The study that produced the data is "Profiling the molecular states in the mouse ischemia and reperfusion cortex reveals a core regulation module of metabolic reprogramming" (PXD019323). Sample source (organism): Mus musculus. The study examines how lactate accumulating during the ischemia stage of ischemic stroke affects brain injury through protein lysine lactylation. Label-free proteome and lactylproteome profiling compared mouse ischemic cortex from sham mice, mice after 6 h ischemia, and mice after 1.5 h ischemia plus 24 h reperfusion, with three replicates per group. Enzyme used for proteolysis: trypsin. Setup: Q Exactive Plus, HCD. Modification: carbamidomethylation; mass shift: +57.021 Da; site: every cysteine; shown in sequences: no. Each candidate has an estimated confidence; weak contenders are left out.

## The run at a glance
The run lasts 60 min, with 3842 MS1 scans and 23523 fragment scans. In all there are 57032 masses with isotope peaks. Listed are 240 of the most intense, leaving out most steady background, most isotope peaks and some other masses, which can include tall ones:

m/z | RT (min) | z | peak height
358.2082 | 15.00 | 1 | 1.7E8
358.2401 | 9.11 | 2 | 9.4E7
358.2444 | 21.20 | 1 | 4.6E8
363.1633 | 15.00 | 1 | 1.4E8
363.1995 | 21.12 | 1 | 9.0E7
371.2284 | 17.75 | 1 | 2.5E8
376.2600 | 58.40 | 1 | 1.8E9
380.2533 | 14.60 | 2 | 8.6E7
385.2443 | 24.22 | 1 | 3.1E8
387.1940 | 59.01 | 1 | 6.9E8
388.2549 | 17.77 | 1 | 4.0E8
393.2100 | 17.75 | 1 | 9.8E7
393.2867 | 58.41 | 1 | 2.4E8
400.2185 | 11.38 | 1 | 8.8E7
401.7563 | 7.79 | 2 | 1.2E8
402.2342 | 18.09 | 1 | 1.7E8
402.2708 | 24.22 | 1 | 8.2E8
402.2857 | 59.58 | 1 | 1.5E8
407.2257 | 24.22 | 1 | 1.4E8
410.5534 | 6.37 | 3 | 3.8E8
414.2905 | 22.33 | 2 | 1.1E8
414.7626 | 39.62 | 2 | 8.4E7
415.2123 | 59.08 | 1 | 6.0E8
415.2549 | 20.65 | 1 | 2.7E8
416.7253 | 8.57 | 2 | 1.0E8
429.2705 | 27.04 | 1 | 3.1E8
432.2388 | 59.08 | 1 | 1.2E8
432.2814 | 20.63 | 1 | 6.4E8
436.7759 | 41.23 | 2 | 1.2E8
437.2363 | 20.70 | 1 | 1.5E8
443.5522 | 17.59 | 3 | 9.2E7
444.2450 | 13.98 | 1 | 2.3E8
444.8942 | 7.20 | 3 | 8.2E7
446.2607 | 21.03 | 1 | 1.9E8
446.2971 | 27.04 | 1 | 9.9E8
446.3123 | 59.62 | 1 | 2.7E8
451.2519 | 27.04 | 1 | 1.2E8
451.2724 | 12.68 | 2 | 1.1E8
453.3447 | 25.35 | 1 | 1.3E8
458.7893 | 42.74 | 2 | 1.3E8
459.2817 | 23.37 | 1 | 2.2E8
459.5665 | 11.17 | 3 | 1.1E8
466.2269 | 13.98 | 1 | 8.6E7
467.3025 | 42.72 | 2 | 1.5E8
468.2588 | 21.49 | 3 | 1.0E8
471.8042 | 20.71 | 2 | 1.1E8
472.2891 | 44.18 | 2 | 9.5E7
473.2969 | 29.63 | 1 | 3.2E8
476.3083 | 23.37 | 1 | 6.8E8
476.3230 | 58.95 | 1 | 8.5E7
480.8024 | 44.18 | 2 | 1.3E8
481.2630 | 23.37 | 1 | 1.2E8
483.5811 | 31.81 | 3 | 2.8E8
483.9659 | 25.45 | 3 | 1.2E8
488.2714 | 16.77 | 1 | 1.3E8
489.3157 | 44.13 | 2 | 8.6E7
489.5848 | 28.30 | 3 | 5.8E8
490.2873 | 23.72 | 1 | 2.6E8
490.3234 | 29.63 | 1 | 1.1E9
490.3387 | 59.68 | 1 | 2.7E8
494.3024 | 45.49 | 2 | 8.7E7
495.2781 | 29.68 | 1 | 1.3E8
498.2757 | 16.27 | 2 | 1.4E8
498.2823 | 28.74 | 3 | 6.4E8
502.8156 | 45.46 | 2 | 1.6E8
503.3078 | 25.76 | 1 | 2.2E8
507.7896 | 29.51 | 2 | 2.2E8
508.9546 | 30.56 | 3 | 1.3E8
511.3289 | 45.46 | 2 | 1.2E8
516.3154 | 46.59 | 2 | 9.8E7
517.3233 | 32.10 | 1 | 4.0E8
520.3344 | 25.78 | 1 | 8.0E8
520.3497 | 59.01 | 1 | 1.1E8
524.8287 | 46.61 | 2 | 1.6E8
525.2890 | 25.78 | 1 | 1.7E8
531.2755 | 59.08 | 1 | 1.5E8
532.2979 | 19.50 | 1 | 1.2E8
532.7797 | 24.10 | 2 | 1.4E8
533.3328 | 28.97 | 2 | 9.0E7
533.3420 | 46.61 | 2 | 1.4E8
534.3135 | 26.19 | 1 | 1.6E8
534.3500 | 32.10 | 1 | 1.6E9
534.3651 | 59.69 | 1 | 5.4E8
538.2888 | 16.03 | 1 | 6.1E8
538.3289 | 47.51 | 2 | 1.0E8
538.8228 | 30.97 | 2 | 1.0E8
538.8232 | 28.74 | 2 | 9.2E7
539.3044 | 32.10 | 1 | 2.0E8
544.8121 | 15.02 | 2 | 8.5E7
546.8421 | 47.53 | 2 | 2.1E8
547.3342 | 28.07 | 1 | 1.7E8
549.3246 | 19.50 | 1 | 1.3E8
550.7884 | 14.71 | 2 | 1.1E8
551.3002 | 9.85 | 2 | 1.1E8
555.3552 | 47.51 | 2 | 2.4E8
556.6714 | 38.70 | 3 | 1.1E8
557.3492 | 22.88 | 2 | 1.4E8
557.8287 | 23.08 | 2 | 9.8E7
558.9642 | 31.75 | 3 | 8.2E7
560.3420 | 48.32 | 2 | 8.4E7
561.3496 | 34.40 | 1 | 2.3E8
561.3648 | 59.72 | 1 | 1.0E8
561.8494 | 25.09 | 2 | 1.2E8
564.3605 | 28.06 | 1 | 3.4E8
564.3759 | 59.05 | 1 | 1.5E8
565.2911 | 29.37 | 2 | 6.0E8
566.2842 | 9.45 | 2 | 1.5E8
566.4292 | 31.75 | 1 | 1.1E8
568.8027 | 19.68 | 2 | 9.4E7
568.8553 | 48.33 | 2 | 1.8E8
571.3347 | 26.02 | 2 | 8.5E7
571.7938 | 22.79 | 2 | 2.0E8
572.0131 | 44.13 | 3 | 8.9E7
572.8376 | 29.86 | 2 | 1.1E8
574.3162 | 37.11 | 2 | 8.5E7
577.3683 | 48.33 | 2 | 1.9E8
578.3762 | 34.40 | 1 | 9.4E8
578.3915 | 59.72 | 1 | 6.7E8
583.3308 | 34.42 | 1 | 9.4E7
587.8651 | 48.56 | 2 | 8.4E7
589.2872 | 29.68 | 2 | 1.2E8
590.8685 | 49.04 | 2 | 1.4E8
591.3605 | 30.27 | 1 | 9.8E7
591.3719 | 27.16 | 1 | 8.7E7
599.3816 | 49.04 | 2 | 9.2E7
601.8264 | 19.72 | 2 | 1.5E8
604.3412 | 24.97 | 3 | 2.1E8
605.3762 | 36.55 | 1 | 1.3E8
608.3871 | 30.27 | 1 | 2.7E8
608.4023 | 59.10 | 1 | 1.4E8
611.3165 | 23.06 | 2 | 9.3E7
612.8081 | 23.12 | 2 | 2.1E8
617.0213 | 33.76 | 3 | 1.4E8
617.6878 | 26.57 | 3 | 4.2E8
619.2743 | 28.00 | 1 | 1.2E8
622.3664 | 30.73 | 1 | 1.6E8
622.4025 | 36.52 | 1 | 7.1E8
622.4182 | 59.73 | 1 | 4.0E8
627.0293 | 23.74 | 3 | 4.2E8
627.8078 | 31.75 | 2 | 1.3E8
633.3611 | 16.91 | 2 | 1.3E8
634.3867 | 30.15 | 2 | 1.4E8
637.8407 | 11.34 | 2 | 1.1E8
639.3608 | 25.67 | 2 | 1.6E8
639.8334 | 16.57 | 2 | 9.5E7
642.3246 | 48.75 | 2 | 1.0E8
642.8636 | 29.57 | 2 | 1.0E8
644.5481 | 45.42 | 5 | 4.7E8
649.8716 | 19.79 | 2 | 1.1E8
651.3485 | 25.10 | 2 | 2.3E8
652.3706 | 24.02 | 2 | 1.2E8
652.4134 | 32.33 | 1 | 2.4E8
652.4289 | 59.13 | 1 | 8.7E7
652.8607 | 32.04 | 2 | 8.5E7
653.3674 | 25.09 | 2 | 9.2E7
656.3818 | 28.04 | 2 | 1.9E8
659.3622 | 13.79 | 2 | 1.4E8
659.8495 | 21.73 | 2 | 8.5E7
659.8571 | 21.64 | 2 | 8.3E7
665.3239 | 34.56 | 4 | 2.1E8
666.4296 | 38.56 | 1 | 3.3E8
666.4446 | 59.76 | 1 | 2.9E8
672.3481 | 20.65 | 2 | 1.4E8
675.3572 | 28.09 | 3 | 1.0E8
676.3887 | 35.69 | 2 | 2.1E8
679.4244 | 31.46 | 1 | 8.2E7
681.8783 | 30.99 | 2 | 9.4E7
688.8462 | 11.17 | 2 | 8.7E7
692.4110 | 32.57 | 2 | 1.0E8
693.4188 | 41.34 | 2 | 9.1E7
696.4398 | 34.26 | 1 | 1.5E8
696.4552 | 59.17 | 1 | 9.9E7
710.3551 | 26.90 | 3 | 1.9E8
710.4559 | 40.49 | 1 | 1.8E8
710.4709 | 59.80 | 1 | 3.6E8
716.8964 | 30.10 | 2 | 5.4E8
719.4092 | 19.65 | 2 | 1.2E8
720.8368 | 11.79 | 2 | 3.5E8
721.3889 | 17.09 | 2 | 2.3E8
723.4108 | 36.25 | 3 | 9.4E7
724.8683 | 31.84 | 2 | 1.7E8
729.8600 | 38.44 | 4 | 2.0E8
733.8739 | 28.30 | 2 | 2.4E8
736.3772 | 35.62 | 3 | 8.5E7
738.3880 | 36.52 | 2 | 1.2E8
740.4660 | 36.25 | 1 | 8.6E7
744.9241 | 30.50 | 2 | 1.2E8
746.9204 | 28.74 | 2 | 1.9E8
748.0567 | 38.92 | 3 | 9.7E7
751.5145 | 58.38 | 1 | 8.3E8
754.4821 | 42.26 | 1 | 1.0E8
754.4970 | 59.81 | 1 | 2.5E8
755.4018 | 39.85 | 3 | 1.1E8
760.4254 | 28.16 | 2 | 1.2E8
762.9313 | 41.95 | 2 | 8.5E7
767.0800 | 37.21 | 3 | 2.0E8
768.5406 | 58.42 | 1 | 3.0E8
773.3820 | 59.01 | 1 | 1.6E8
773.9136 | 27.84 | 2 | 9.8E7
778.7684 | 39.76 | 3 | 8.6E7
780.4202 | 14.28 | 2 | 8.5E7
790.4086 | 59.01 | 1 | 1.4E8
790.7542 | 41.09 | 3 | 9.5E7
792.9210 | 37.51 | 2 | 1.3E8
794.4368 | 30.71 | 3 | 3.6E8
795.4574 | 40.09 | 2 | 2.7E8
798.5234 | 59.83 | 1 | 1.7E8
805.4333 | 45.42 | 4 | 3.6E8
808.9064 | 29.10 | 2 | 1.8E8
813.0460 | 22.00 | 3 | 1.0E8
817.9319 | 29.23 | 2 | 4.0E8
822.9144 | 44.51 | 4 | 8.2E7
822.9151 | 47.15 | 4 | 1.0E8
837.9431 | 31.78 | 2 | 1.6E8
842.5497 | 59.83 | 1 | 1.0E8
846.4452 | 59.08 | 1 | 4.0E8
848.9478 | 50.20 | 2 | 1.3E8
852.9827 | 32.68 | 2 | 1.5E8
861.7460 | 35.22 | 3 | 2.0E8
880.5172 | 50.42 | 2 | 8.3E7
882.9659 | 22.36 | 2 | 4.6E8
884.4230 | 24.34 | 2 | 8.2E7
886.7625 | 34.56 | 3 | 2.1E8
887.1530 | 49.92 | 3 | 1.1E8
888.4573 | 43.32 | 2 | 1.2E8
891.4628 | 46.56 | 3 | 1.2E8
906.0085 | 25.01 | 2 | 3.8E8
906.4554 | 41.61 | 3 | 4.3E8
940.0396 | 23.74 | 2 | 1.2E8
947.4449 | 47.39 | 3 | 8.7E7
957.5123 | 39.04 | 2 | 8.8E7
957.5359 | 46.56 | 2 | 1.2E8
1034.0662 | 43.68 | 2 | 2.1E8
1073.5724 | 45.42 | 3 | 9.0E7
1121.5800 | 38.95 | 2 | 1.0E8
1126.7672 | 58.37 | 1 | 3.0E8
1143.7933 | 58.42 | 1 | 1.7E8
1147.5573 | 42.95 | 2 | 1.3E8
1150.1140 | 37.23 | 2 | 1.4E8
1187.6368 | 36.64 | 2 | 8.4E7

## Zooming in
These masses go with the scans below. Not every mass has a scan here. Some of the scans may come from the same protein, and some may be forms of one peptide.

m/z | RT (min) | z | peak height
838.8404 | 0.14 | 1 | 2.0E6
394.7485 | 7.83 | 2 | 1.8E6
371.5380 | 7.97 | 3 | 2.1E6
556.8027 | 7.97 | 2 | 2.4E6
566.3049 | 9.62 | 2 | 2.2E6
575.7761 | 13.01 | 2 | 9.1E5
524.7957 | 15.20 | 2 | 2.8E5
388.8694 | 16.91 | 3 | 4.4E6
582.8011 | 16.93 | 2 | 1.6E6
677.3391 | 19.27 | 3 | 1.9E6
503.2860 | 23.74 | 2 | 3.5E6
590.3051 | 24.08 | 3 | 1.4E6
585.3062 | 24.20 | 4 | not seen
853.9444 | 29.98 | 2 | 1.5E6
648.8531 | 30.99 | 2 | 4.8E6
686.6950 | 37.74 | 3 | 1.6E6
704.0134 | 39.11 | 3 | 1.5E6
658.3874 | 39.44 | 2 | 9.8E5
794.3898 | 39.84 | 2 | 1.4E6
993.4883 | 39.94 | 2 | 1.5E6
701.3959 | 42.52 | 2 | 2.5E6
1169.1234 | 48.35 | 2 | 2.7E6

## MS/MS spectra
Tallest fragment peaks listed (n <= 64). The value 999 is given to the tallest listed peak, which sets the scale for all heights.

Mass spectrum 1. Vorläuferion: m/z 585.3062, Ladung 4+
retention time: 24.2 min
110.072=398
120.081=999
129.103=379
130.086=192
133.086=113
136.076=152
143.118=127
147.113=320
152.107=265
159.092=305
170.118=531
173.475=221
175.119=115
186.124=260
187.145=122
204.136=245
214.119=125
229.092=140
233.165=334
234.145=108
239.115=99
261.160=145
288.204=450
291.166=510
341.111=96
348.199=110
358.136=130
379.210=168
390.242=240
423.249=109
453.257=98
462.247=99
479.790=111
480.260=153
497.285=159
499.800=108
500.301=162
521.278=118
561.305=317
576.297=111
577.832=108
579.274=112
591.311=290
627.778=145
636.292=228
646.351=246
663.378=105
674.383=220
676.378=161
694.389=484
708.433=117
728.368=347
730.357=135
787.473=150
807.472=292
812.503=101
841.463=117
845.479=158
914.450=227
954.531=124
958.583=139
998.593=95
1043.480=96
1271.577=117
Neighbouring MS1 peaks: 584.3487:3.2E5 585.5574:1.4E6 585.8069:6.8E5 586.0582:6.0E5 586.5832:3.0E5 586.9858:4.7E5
Annotation: 110.072: immonium H, 120.081: immonium F, 129.103: y1-H2O, 130.086: y1-NH3, 147.113: y1, 159.092: immonium W, 186.124: y2-H2O, 204.136: y2, 229.092: int NN, 233.165: int IF-CO, 239.115: int HT, 261.160: int IF, 291.166: y3, 358.136: int NNE, 379.210: b3, 462.247: b4-H2O, 480.260: b4, 579.274: y10++, 591.311: y6, 627.778: y11-NH3++, 636.292: y11++, 676.378: b5-H2O, 694.389: b5, 728.368: y7, 807.472: b6, 914.450: y8, 954.531: b7, 1043.480: y9, 1271.577: y11
Candidate peptides:
1) IQHTK[hydroxyisobutyryl]IFINNEWHNSVSGK (90%)

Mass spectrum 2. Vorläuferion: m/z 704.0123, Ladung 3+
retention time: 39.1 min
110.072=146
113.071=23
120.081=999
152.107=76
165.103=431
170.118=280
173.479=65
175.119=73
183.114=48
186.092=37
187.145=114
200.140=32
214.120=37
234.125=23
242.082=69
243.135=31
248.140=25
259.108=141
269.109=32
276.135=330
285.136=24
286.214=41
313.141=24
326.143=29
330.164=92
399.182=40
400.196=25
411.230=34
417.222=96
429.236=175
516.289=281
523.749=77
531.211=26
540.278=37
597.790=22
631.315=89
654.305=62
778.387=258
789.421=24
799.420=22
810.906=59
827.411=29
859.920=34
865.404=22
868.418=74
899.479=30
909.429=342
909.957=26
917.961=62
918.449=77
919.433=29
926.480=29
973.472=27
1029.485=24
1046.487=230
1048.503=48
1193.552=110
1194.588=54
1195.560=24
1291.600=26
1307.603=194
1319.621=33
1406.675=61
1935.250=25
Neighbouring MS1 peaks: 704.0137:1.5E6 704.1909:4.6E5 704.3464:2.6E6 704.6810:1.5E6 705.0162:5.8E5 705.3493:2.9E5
Annotation: 110.072: immonium H, 120.081: immonium F, 175.119: y1, 214.120: int VN, 248.140: a2, 259.108: b2-NH3, 269.109: int HM, 276.135: b2, 285.136: int FH, 330.164: int DK[hydroxyisobutyryl], 399.182: int NFH, 400.196: y4-NH3, 417.222: y4, 429.236: int VDK[hydroxyisobutyryl], 516.289: y5, 523.749: y9++, 631.315: y6, 654.305: y11++, 778.387: y7, 810.906: y13++, 868.418: y14++, 909.429: y8, 917.961: y15++, 973.472: y16-NH3++, 1046.487: y9, 1193.552: y10, 1307.603: y11, 1406.675: y12
Candidate peptides:
1) FQVDK[hydroxyisobutyryl]VNFHMFDVGGQR (90%)

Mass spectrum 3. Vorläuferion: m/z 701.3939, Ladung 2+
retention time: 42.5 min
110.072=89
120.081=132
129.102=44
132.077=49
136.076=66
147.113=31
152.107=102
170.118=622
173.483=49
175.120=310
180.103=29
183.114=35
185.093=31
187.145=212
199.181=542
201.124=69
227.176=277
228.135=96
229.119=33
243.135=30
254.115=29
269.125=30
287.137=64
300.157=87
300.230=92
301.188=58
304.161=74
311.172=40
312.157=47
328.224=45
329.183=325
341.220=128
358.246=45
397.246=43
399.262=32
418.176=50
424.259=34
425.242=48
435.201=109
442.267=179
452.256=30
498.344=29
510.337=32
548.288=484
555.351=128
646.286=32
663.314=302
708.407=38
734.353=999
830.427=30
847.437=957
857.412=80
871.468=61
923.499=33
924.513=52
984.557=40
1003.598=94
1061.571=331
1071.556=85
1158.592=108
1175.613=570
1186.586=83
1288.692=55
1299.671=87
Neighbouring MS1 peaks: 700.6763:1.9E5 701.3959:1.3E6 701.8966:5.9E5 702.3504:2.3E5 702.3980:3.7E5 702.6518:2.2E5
Annotation: 175.120: y1, 199.181: a2, 201.124: int DL-CO, 227.176: b2, 228.135: int LN, 229.119: int DL, 287.137: y2-NH3, 300.157: int LAD, 300.230: int K[hydroxyisobutyryl]L-CO, 301.188: int NK[hydroxyisobutyryl]-CO, 304.161: y2, 328.224: int K[hydroxyisobutyryl]L, 329.183: int NK[hydroxyisobutyryl], 341.220: b3, 399.262: int K[hydroxyisobutyryl]LA, 418.176: y3-NH3, 435.201: y3, 442.267: int LNK[hydroxyisobutyryl], 548.288: y4, 555.351: b4, 646.286: y5-NH3, 663.314: y5, 734.353: y6, 847.437: y7, 1061.571: y8, 1158.592: y9-NH3, 1175.613: y9, 1288.692: y10
Candidate peptides:
1) LLNK[hydroxyisobutyryl]LADLMER (90%)

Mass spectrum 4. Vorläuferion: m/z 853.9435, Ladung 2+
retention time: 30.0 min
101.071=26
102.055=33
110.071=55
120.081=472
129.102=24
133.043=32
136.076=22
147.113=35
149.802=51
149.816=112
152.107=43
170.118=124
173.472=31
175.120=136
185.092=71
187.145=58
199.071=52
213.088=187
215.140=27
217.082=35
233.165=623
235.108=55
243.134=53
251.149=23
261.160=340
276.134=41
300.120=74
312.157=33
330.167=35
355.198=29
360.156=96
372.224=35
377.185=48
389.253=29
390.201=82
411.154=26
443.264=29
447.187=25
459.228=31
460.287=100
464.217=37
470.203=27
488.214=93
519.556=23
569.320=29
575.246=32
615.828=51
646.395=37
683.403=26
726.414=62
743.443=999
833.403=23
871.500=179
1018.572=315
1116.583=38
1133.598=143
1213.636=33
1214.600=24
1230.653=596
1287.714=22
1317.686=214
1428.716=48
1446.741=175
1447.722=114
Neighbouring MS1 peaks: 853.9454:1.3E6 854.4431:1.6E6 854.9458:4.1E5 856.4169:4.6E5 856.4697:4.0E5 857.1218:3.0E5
Annotation: 101.071: immonium Q, 102.055: immonium E, 120.081: immonium F, 175.120: y1, 185.092: int SP, 199.071: int ES-H2O, 213.088: int PD, 215.140: int LE-CO, 217.082: int ES, 233.165: a2, 243.134: int LE, 261.160: b2, 276.134: int FQ, 300.120: int SPD, 312.157: int LES-H2O, 330.167: int LES, 355.198: int PSVA, 360.156: int PDF, 372.224: y2-NH3, 389.253: y2, 390.201: b3, 443.264: y3-NH3, 447.187: int SPDF, 459.228: b4-H2O, 460.287: y3, 488.214: int PDFQ, 615.828: y10++, 646.395: y5, 726.414: y6-NH3, 743.443: y6, 871.500: y7, 1018.572: y8, 1116.583: y9-NH3, 1133.598: y9, 1213.636: y10-NH3, 1230.653: y10, 1317.686: y11, 1428.716: y12-H2O, 1446.741: y12
Candidate peptides:
1) FLESPDFQPSVAK[hydroxyisobutyryl]R (90%)

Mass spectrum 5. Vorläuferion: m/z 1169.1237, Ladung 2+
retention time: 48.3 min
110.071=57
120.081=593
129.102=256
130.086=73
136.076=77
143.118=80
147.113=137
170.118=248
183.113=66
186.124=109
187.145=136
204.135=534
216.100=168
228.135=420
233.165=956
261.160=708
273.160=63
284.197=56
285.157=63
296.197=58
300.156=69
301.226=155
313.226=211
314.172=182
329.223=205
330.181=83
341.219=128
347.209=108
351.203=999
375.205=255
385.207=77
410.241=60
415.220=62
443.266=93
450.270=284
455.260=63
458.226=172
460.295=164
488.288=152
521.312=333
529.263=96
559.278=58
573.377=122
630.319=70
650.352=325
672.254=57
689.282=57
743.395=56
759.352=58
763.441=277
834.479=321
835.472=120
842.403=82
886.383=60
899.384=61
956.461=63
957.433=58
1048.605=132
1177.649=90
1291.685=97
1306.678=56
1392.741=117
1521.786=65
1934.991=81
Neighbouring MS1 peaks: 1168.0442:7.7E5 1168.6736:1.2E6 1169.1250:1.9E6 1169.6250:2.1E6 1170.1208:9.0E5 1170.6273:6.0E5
Annotation: 120.081: immonium F, 129.102: y1-H2O, 130.086: y1-NH3, 147.113: y1, 186.124: y2-H2O, 204.135: y2, 216.100: int NT, 228.135: int LN, 233.165: a2, 261.160: b2, 285.157: int GLN, 300.156: int EAV, 314.172: int ALE, 341.219: int IGGL, 351.203: y3, 375.205: int FIGG, 385.207: int ALEA, 415.220: int EK[hydroxyisobutyryl]A, 450.270: y4, 458.226: int NEK[hydroxyisobutyryl], 460.295: a5, 488.288: b5, 521.312: y5, 529.263: int NEK[hydroxyisobutyryl]A, 650.352: y6, 763.441: y7, 834.479: y8, 1048.605: y9, 1177.649: y10, 1291.685: y11, 1392.741: y12, 1521.786: y13
Candidate peptides:
1) LFIGGLNTETNEK[hydroxyisobutyryl]ALEAVFGK (90%)

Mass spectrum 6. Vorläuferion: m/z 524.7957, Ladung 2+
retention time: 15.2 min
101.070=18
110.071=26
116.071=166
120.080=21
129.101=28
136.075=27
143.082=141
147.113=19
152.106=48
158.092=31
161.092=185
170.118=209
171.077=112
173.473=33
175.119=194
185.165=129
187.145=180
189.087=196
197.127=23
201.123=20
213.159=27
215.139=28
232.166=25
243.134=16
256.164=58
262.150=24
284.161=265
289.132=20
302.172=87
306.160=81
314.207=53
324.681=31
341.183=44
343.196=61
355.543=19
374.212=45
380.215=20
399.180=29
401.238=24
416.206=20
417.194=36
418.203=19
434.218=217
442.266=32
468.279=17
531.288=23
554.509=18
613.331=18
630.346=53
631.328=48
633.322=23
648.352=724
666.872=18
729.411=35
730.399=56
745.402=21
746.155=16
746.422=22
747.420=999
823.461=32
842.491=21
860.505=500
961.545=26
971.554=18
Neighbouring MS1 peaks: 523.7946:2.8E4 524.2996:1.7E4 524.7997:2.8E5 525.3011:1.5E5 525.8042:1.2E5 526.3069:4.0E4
Annotation: 101.070: immonium Q, 158.092: y1-NH3, 161.092: a2, 171.077: b2-H2O, 175.119: y1, 185.165: int IV-CO, 187.145: int TI-CO, 189.087: b2, 213.159: int IV, 215.139: int TI, 284.161: b3-H2O, 289.132: y2-NH3, 302.172: b3, 306.160: y2, 314.207: int VK[hydroxyisobutyryl], 324.681: y4++, 343.196: int K[hydroxyisobutyryl]Q, 374.212: y5++, 401.238: b4, 416.206: y3-H2O, 417.194: y3-NH3, 434.218: y3, 442.266: int VK[hydroxyisobutyryl]Q, 631.328: y4-NH3, 648.352: y4, 730.399: y5-NH3, 747.420: y5, 860.505: y6, 961.545: y7
Candidate peptides:
1) STIVK[hydroxyisobutyryl]QMR (90%)

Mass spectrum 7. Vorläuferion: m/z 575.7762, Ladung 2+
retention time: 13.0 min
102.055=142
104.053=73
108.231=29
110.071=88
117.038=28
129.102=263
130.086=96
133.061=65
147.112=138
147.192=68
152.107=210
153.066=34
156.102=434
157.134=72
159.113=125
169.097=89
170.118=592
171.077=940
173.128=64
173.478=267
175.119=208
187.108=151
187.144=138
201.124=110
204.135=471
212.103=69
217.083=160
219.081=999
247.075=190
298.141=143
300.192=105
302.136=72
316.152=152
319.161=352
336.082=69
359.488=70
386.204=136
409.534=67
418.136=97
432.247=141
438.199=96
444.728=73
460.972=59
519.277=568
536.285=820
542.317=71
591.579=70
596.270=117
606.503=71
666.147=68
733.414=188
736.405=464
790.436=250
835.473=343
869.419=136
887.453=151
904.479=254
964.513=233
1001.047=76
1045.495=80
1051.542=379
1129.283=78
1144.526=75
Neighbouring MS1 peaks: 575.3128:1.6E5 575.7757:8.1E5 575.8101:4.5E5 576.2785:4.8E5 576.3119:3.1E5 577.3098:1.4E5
Annotation: 104.053: immonium M, 129.102: y1-H2O, 130.086: y1-NH3, 147.112: y1, 187.108: y2-NH3, 204.135: y2, 219.081: a2, 247.075: b2, 298.141: int SLD-H2O, 302.136: y3-NH3, 316.152: int SLD, 319.161: y3, 386.204: int NGK[hydroxyisobutyryl], 418.136: b4, 432.247: y4, 519.277: y5, 733.414: y6, 790.436: y7, 887.453: y8-NH3, 904.479: y8
Candidate peptides:
1) DMNGK[hydroxyisobutyryl]SLDGK (90%)

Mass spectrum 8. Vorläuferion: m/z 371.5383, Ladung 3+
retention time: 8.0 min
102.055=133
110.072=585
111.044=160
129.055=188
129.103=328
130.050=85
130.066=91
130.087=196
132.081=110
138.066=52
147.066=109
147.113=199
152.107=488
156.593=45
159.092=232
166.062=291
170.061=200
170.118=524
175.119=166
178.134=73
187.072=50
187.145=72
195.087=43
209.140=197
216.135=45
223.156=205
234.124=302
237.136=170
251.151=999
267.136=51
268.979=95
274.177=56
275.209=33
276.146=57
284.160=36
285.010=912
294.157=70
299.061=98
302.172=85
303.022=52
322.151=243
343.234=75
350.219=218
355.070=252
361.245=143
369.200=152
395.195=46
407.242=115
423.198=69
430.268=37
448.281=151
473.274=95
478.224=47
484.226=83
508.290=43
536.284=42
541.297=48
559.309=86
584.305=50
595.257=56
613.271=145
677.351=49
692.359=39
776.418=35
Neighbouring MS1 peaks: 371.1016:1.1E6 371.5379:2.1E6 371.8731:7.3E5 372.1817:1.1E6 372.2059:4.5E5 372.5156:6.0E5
Annotation: 102.055: immonium E, 110.072: immonium H, 129.103: y1-H2O, 130.087: y1-NH3, 147.113: y1, 223.156: a2, 251.151: b2, 294.157: int HVG, 343.234: y2-H2O, 350.219: b3, 361.245: y2, 407.242: b4, 423.198: int HVGE, 430.268: y3-H2O, 448.281: y3, 508.290: a5, 536.284: b5, 559.309: y4-H2O
Candidate peptides:
1) LHVGEESK[hydroxyisobutyryl]K (90%)

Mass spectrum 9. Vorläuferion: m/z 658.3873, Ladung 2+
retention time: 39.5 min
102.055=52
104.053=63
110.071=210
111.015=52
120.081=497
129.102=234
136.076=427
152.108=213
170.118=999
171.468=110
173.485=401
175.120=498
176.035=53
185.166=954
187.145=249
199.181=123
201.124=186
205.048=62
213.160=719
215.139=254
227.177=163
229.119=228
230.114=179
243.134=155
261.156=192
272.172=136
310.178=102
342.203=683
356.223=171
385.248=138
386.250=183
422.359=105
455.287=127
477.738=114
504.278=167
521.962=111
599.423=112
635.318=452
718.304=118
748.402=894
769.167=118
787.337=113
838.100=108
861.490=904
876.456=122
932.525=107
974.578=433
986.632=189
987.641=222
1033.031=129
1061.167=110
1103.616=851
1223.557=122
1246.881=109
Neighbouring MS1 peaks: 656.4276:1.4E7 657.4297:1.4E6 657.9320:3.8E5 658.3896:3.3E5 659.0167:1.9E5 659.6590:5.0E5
Annotation: 102.055: immonium E, 104.053: immonium M, 175.120: y1, 185.166: a2, 199.181: int IL-CO, 201.124: int VE-CO, 213.160: b2, 215.139: int EI-CO, 227.177: int IL, 229.119: int VE, 243.134: int EI, 342.203: b3, 455.287: b4, 504.278: y3, 635.318: y4, 748.402: y5, 861.490: y6, 974.578: y7, 1103.616: y8
Candidate peptides:
1) IVEILLMK[hydroxyisobutyryl]DR (90%)

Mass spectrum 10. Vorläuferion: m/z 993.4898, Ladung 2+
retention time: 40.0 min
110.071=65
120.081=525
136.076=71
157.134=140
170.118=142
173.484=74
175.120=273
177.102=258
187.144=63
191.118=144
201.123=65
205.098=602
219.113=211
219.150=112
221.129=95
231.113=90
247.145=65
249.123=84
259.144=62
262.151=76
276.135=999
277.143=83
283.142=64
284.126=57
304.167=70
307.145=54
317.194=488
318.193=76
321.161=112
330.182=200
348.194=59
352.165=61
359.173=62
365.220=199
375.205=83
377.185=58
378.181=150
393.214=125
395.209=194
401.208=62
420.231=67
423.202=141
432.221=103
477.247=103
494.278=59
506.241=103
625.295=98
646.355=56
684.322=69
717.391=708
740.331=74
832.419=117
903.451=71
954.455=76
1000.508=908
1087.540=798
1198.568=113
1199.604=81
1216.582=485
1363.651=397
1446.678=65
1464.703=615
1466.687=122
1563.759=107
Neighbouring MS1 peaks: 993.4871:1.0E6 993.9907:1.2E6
Annotation: 120.081: immonium F, 175.120: y1, 177.102: a2, 191.118: int FA-CO, 201.123: int VT, 205.098: b2, 219.113: int FA, 219.150: int FV-CO, 221.129: int TF-CO, 231.113: int TF-H2O, 247.145: int FV, 249.123: int TF, 276.135: b3, 284.126: int PAD, 317.194: y3, 330.182: int FVT-H2O, 348.194: int FVT, 395.209: a4, 423.202: b4, 432.221: y4, 646.355: y5, 684.322: int PADAK[hydroxyisobutyryl]D, 717.391: y6, 832.419: y7, 903.451: y8, 1000.508: y9, 1087.540: y10, 1198.568: y11-H2O, 1216.582: y11, 1363.651: y12, 1446.678: y13-H2O, 1464.703: y13, 1563.759: y14
Candidate peptides:
1) GFAFVTFESPADAK[hydroxyisobutyryl]DAAR (90%)

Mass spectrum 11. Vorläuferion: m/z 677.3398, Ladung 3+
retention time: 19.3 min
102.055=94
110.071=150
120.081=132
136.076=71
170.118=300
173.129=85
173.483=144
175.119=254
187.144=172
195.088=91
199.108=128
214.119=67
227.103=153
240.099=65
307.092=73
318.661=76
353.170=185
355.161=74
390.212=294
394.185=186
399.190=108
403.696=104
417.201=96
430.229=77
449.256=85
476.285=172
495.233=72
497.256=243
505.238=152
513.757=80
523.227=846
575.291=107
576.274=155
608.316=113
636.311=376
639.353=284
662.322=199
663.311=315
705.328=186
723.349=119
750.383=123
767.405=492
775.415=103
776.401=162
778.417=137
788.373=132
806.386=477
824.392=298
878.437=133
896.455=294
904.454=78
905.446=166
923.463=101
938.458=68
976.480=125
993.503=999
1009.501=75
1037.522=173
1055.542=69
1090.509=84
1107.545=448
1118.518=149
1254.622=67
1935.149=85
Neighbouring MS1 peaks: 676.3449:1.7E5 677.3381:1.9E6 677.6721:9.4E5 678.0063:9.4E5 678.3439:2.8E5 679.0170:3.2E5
Annotation: 102.055: immonium E, 110.071: immonium H, 136.076: immonium Y, 175.119: y1, 195.088: b2, 199.108: int PE-CO, 214.119: int VN, 227.103: int PE, 318.661: b7++, 353.170: b8-H2O++, 355.161: int PEQ, 394.185: b5, 403.696: b9-H2O++, 476.285: y3, 495.233: a6, 497.256: y7++, 523.227: b6, 608.316: a7, 636.311: b7, 639.353: y4, 705.328: b8-H2O, 723.349: b8, 750.383: y5-NH3, 767.405: y5, 806.386: b9-H2O, 824.392: b9, 878.437: y6-H2O, 896.455: y6, 905.446: b10-H2O, 923.463: b10, 938.458: y17-NH3++, 976.480: y7-NH3, 993.503: y7, 1090.509: y8-NH3, 1107.545: y8
Candidate peptides:
1) HGAGAEISTVNPEQYSK[hydroxyisobutyryl]R (90%)

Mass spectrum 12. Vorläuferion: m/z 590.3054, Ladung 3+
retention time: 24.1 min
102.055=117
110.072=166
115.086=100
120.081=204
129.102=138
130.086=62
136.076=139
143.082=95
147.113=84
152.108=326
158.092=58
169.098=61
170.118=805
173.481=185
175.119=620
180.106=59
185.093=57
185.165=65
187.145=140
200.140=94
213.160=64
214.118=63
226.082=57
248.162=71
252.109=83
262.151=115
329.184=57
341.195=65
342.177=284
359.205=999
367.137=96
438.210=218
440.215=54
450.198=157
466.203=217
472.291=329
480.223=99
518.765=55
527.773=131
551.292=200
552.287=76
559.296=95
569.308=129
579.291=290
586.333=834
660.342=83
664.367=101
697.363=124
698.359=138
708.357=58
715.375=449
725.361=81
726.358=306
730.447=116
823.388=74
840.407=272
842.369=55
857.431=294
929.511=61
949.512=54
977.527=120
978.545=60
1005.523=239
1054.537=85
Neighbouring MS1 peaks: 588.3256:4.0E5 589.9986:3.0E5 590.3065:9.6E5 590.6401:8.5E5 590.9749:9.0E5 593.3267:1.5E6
Annotation: 102.055: immonium E, 110.072: immonium H, 120.081: immonium F, 158.092: y1-NH3, 175.119: y1, 180.106: y3++, 185.093: int PS, 252.109: int NH, 262.151: y2, 329.184: int NK[hydroxyisobutyryl], 341.195: y3-H2O, 342.177: y3-NH3, 359.205: y3, 367.137: int DNH, 438.210: a4, 466.203: b4, 472.291: y4, 480.223: int DNHL, 518.765: b8-H2O++, 527.773: b8++, 551.292: a5, 569.308: y5-NH3, 579.291: b5, 586.333: y5, 697.363: y6-H2O, 698.359: y6-NH3, 708.357: b6-H2O, 715.375: y6, 726.358: b6, 840.407: b7, 929.511: y7, 1054.537: b8
Candidate peptides:
1) VDNHLFNK[hydroxyisobutyryl]ENLPSR (90%)

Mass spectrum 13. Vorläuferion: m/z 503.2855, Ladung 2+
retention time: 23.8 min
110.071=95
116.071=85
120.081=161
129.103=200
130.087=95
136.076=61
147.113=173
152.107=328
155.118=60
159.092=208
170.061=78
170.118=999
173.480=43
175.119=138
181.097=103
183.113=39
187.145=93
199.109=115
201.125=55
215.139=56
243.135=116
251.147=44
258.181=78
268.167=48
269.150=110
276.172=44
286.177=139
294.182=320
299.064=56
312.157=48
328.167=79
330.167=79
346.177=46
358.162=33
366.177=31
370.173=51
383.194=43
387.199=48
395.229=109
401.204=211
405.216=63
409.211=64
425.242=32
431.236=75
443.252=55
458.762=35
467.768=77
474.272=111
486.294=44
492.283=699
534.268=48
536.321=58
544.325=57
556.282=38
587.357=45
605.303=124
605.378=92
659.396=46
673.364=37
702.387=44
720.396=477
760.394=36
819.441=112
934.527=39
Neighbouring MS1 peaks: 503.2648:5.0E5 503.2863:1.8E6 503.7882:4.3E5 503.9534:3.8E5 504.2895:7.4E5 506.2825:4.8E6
Annotation: 120.081: immonium F, 129.103: y1-H2O, 130.087: y1-NH3, 147.113: y1, 181.097: int PT-H2O, 199.109: int PT, 258.181: a2, 268.167: b2-H2O, 269.150: b2-NH3, 276.172: y2-H2O, 286.177: b2, 294.182: y2, 328.167: int PTF-H2O, 330.167: int K[hydroxyisobutyryl]D, 346.177: int PTF, 383.194: b3-H2O, 395.229: y3, 401.204: b3, 443.252: int K[hydroxyisobutyryl]DL, 458.762: y7-H2O++, 467.768: y7++, 474.272: y4-H2O, 492.283: y4, 587.357: y5-H2O, 702.387: y6-H2O, 720.396: y6, 934.527: y7
Candidate peptides:
1) AK[hydroxyisobutyryl]DLPTFK (90%)

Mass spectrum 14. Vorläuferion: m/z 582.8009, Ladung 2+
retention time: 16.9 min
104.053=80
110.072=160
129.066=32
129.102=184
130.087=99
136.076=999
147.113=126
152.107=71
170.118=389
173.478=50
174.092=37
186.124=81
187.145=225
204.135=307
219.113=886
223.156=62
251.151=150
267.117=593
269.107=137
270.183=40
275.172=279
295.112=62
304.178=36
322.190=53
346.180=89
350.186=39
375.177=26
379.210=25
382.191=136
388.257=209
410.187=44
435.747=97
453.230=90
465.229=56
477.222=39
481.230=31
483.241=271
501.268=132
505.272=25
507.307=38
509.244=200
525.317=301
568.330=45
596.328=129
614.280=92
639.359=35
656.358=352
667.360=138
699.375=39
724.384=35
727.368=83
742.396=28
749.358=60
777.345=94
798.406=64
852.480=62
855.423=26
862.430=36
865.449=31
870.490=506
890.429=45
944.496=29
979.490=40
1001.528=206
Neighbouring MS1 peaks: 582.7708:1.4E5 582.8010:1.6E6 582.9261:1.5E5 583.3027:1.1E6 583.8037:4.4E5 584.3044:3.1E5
Annotation: 104.053: immonium M, 110.072: immonium H, 129.066: int AG, 129.102: y1-H2O, 130.087: y1-NH3, 136.076: immonium Y, 147.113: y1, 186.124: y2-H2O, 204.135: y2, 223.156: int HL-CO, 251.151: int HL, 267.117: a2, 269.107: int MH, 275.172: y3, 295.112: b2, 322.190: int HLA, 346.180: int MK[hydroxyisobutyryl], 379.210: int HLAG, 382.191: int MHL, 388.257: y4, 435.747: y7++, 453.230: int MHLA, 477.222: int MK[hydroxyisobutyryl]M, 483.241: int K[hydroxyisobutyryl]MH, 501.268: y8++, 509.244: b3, 525.317: y5, 596.328: int K[hydroxyisobutyryl]MHL, 614.280: int MK[hydroxyisobutyryl]MH, 656.358: y6, 777.345: b5, 862.430: a6, 870.490: y7, 890.429: b6, 1001.528: y8
Candidate peptides:
1) YMK[hydroxyisobutyryl]MHLAGK (90%)

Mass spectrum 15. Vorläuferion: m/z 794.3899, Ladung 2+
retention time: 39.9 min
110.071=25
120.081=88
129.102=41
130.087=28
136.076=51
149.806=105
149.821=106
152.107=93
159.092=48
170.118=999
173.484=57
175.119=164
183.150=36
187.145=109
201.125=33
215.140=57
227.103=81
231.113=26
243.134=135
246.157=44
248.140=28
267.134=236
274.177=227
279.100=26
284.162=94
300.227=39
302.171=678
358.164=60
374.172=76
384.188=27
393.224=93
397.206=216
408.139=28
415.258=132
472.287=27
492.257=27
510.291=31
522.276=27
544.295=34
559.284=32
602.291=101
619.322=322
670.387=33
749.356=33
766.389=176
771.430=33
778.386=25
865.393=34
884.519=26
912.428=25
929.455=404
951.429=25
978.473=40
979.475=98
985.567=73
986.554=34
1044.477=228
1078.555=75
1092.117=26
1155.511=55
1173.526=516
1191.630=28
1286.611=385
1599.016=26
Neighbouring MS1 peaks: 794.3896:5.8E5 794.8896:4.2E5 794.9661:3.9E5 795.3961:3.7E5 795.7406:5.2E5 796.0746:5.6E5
Annotation: 120.081: immonium F, 136.076: immonium Y, 175.119: y1, 215.140: int IE-CO, 227.103: int PE, 243.134: int IE, 246.157: y2, 274.177: a2, 279.100: int DY, 284.162: b2-H2O, 302.171: b2, 358.164: int IED, 374.172: int FPE, 393.224: y3, 408.139: int EDY, 415.258: b3, 522.276: y4, 544.295: b4, 602.291: y5-NH3, 619.322: y5, 749.356: y6-NH3, 766.389: y6, 912.428: y7-NH3, 929.455: y7, 1044.477: y8, 1155.511: y9-H2O, 1173.526: y9, 1286.611: y10
Candidate peptides:
1) SK[hydroxyisobutyryl]IEDYFPEFAR (90%)

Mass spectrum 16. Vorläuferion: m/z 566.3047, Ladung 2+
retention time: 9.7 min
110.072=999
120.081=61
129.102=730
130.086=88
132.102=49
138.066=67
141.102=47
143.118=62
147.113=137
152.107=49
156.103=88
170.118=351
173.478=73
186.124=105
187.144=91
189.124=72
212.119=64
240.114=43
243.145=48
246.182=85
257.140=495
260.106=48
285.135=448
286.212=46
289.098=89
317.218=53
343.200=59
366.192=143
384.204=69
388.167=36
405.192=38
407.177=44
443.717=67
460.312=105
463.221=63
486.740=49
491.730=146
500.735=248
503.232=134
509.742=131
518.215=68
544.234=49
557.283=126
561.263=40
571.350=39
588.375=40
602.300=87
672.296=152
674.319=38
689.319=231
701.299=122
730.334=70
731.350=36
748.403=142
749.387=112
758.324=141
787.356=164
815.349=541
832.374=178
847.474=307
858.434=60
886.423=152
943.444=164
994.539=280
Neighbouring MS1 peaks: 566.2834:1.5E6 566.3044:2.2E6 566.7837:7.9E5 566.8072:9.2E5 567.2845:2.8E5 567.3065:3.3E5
Annotation: 110.072: immonium H, 120.081: immonium F, 129.102: y1-H2O, 130.086: y1-NH3, 147.113: y1, 246.182: y2, 257.140: a2, 260.106: int VC, 285.135: b2, 289.098: int CQ, 343.200: int QK[hydroxyisobutyryl], 366.192: b3-H2O, 384.204: b3, 388.167: int VCQ, 407.177: int FVC, 443.717: b6++, 460.312: y3, 503.232: int CQK[hydroxyisobutyryl], 544.234: b4, 571.350: y4-NH3, 588.375: y4, 602.300: int VCQK[hydroxyisobutyryl], 672.296: b5, 748.403: y5, 847.474: y6, 858.434: a6, 886.423: b6, 994.539: y7
Candidate peptides:
1) HFVCQK[hydroxyisobutyryl]VK (90%)

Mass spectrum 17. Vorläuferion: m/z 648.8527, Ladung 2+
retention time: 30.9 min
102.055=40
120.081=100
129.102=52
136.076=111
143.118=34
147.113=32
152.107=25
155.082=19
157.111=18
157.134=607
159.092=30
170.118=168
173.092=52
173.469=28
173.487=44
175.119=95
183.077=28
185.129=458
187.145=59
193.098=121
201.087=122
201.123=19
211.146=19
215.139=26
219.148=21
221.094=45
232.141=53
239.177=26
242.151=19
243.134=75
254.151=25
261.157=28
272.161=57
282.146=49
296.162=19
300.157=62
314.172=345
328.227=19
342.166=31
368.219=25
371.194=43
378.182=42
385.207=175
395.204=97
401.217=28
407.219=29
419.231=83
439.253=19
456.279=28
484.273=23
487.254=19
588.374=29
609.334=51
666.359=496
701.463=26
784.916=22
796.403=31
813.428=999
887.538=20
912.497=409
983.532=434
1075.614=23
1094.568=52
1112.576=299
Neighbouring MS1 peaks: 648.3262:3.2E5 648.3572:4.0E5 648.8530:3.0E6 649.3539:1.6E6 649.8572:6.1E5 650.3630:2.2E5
Annotation: 102.055: immonium E, 120.081: immonium F, 136.076: immonium Y, 157.111: y1-H2O, 157.134: a2, 173.092: int EA-CO, 175.119: y1, 183.077: int EA-H2O, 185.129: b2, 193.098: int YG-CO, 201.087: int EA, 215.139: int LE-CO, 221.094: int YG, 232.141: y2, 243.134: int LE, 272.161: int GK[hydroxyisobutyryl], 282.146: int EAV-H2O, 296.162: b3-H2O, 300.157: int EAV, 314.172: b3, 378.182: y3-NH3, 385.207: b4, 395.204: y3, 407.219: y6++, 419.231: int FGK[hydroxyisobutyryl], 484.273: b5, 609.334: y4, 666.359: y5, 796.403: y6-NH3, 813.428: y6, 912.497: y7, 983.532: y8, 1094.568: y9-H2O, 1112.576: y9
Candidate peptides:
1) ALEAVFGK[hydroxyisobutyryl]YGR (90%)

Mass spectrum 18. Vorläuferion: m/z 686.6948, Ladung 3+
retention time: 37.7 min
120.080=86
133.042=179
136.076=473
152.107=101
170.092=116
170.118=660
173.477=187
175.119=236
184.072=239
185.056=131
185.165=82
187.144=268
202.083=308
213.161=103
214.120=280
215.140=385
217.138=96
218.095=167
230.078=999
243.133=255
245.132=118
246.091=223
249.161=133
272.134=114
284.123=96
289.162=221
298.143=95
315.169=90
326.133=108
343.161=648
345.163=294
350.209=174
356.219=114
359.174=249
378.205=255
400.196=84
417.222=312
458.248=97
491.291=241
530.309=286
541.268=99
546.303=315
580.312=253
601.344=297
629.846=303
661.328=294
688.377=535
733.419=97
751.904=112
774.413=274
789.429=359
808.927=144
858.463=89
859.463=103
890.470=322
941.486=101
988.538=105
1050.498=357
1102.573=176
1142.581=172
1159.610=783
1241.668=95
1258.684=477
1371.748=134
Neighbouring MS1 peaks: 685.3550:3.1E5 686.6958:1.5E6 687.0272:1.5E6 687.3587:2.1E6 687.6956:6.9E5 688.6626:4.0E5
Annotation: 175.119: y1, 185.165: int IV-CO, 202.083: a2, 213.161: int IV, 214.120: int VN, 217.138: int ML-CO, 218.095: int NM-CO, 230.078: b2, 245.132: int ML, 246.091: int NM, 272.134: y2-NH3, 289.162: y2, 315.169: a3, 326.133: b3-NH3, 343.161: b3, 345.163: int VNM, 359.174: int NML, 400.196: y3-H2O, 458.248: int IVNM, 546.303: y4, 580.312: y9++, 629.846: y10++, 661.328: y5, 751.904: y12++, 774.413: y6, 808.927: y13++, 858.463: y14++, 988.538: y7, 1102.573: y8, 1142.581: y9-NH3, 1159.610: y9, 1241.668: y10-NH3, 1258.684: y10, 1371.748: y11
Candidate peptides:
1) NDIVNMLVGNK[hydroxyisobutyryl]IDKENR (90%)

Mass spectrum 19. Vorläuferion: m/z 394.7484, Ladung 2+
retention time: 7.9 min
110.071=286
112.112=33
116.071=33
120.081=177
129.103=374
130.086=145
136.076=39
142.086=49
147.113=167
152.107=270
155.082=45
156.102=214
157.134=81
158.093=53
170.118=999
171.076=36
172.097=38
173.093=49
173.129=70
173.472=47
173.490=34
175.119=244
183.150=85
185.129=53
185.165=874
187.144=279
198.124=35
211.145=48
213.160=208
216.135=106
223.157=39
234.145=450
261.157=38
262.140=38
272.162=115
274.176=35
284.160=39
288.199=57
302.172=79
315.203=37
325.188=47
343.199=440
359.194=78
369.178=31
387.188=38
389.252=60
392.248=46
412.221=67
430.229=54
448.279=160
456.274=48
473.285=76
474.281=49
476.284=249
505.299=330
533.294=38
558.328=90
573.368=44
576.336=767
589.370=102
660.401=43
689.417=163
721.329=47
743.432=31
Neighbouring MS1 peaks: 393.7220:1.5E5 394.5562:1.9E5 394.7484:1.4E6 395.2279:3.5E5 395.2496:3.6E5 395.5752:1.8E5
Annotation: 129.103: y1-H2O, 130.086: y1-NH3, 147.113: y1, 185.165: a2, 213.160: b2, 216.135: y2-H2O, 234.145: y2, 343.199: int AGK[hydroxyisobutyryl], 359.194: int GK[hydroxyisobutyryl]S, 430.229: int AGK[hydroxyisobutyryl]S, 448.279: y3, 505.299: y4, 558.328: y5-H2O, 576.336: y5, 689.417: y6
Candidate peptides:
1) VLAGK[hydroxyisobutyryl]SK (90%)

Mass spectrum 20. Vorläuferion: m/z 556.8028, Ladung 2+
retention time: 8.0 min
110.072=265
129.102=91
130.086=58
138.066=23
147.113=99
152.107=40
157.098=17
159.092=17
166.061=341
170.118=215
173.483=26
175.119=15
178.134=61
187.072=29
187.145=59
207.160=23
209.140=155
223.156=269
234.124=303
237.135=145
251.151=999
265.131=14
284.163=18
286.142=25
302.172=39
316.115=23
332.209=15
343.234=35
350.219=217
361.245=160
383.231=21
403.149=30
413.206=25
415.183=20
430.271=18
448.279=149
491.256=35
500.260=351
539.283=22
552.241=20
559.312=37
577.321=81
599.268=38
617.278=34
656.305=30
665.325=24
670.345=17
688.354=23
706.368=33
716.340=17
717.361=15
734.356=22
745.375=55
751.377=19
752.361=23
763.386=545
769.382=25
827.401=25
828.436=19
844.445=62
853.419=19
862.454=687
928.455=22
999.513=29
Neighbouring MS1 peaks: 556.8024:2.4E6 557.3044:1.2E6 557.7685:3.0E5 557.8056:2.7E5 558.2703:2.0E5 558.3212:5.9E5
Same neutral mass as scan 8, in a different charge state and at about the same time. The peaks in common include that scan's b2, b3, y1, y2 and y3.
Annotation: 110.072: immonium H, 129.102: y1-H2O, 130.086: y1-NH3, 147.113: y1, 157.098: int VG, 187.072: int GE, 209.140: int HV-CO, 223.156: a2, 237.135: int HV, 251.151: b2, 284.163: int SK[hydroxyisobutyryl]-H2O, 286.142: int VGE, 302.172: int SK[hydroxyisobutyryl], 316.115: int GEE, 332.209: b3-H2O, 343.234: y2-H2O, 350.219: b3, 361.245: y2, 403.149: int GEES, 415.183: int VGEE, 430.271: y3-H2O, 448.279: y3, 491.256: y8-H2O++, 500.260: y8++, 559.312: y4-H2O, 577.321: y4, 665.325: b6, 688.354: y5-H2O, 706.368: y5, 745.375: y6-H2O, 752.361: b7, 763.386: y6, 844.445: y7-H2O, 862.454: y7, 999.513: y8
Candidate peptides:
1) LHVGEESK[hydroxyisobutyryl]K (90%)

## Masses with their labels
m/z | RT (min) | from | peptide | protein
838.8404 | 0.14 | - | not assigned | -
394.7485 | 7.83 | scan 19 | VLAGK[hydroxyisobutyryl]SK | Gnas (or a close relative)
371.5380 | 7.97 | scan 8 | LHVGEESK[hydroxyisobutyryl]K | Pip4k2b
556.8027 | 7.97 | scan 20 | LHVGEESK[hydroxyisobutyryl]K | Pip4k2b
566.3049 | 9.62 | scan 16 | HFVCQK[hydroxyisobutyryl]VK | Pip4k2b
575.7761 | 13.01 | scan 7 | DMNGK[hydroxyisobutyryl]SLDGK | Rbmxl1 (or a close relative)
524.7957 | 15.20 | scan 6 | STIVK[hydroxyisobutyryl]QMR | Gnas (or a close relative)
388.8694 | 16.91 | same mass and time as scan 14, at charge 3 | YMK[hydroxyisobutyryl]MHLAGK | Pdap1
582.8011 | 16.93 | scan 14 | YMK[hydroxyisobutyryl]MHLAGK | Pdap1
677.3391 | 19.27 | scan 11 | HGAGAEISTVNPEQYSK[hydroxyisobutyryl]R | Pip4k2b (or a close relative)
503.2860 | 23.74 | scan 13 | AK[hydroxyisobutyryl]DLPTFK | Pip4k2b
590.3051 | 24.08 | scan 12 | VDNHLFNK[hydroxyisobutyryl]ENLPSR | Pip4k2b
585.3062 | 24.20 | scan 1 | IQHTK[hydroxyisobutyryl]IFINNEWHNSVSGK | Aldh1a1
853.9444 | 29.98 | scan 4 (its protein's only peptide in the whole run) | FLESPDFQPSVAK[hydroxyisobutyryl]R | Ppp2r5b (rests on one peptide)
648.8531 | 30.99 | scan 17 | ALEAVFGK[hydroxyisobutyryl]YGR | Rbmxl1 (or a close relative)
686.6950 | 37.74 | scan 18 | NDIVNMLVGNK[hydroxyisobutyryl]IDKENR | Rab18
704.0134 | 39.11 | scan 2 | FQVDK[hydroxyisobutyryl]VNFHMFDVGGQR | Gnas (or a close relative)
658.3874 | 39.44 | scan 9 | IVEILLMK[hydroxyisobutyryl]DR | Rbmxl1
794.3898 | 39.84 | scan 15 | SK[hydroxyisobutyryl]IEDYFPEFAR | Gnas
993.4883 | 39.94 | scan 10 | GFAFVTFESPADAK[hydroxyisobutyryl]DAAR | Rbmxl1 (or a close relative)
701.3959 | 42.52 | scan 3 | LLNK[hydroxyisobutyryl]LADLMER | Aldh1a1 (or a close relative)
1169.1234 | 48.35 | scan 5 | LFIGGLNTETNEK[hydroxyisobutyryl]ALEAVFGK | Rbmxl1 (or a close relative)

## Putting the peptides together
- Scans 1 and 3: 2 peptides of Aldehyde dehydrogenase 1A1 (Aldh1a1, P24549). These scans cover residues 18-36 and 88-98 of its 501 residues. 1 of the peptides could also come from a close relative.
- Scans 2, 6, 15 and 19: 4 peptides of Guanine nucleotide-binding protein G(s) subunit alpha isoforms XLas (Gnas, Q6R0H7). These scans cover residues 793-800, 951-967 and 1040-1056 of its 1133 residues. 3 of the peptides could also come from a close relative.
- Scans 5, 7, 9, 10 and 17: 5 peptides of RNA binding motif protein, X-linked-like-1 (Rbmxl1, Q91VM5). These scans cover residues 10-43 and 50-77 of its 388 residues. 4 of the peptides could also come from a close relative.
- Scans 8, 11, 12, 13, 16 and 20: 5 peptides of Phosphatidylinositol 5-phosphate 4-kinase type-2 beta (Pip4k2b, Q80XI4). These scans cover residues 27-34, 79-92, 232-239, 250-258 and 389-406 of its 416 residues. 1 of the peptides could also come from a close relative.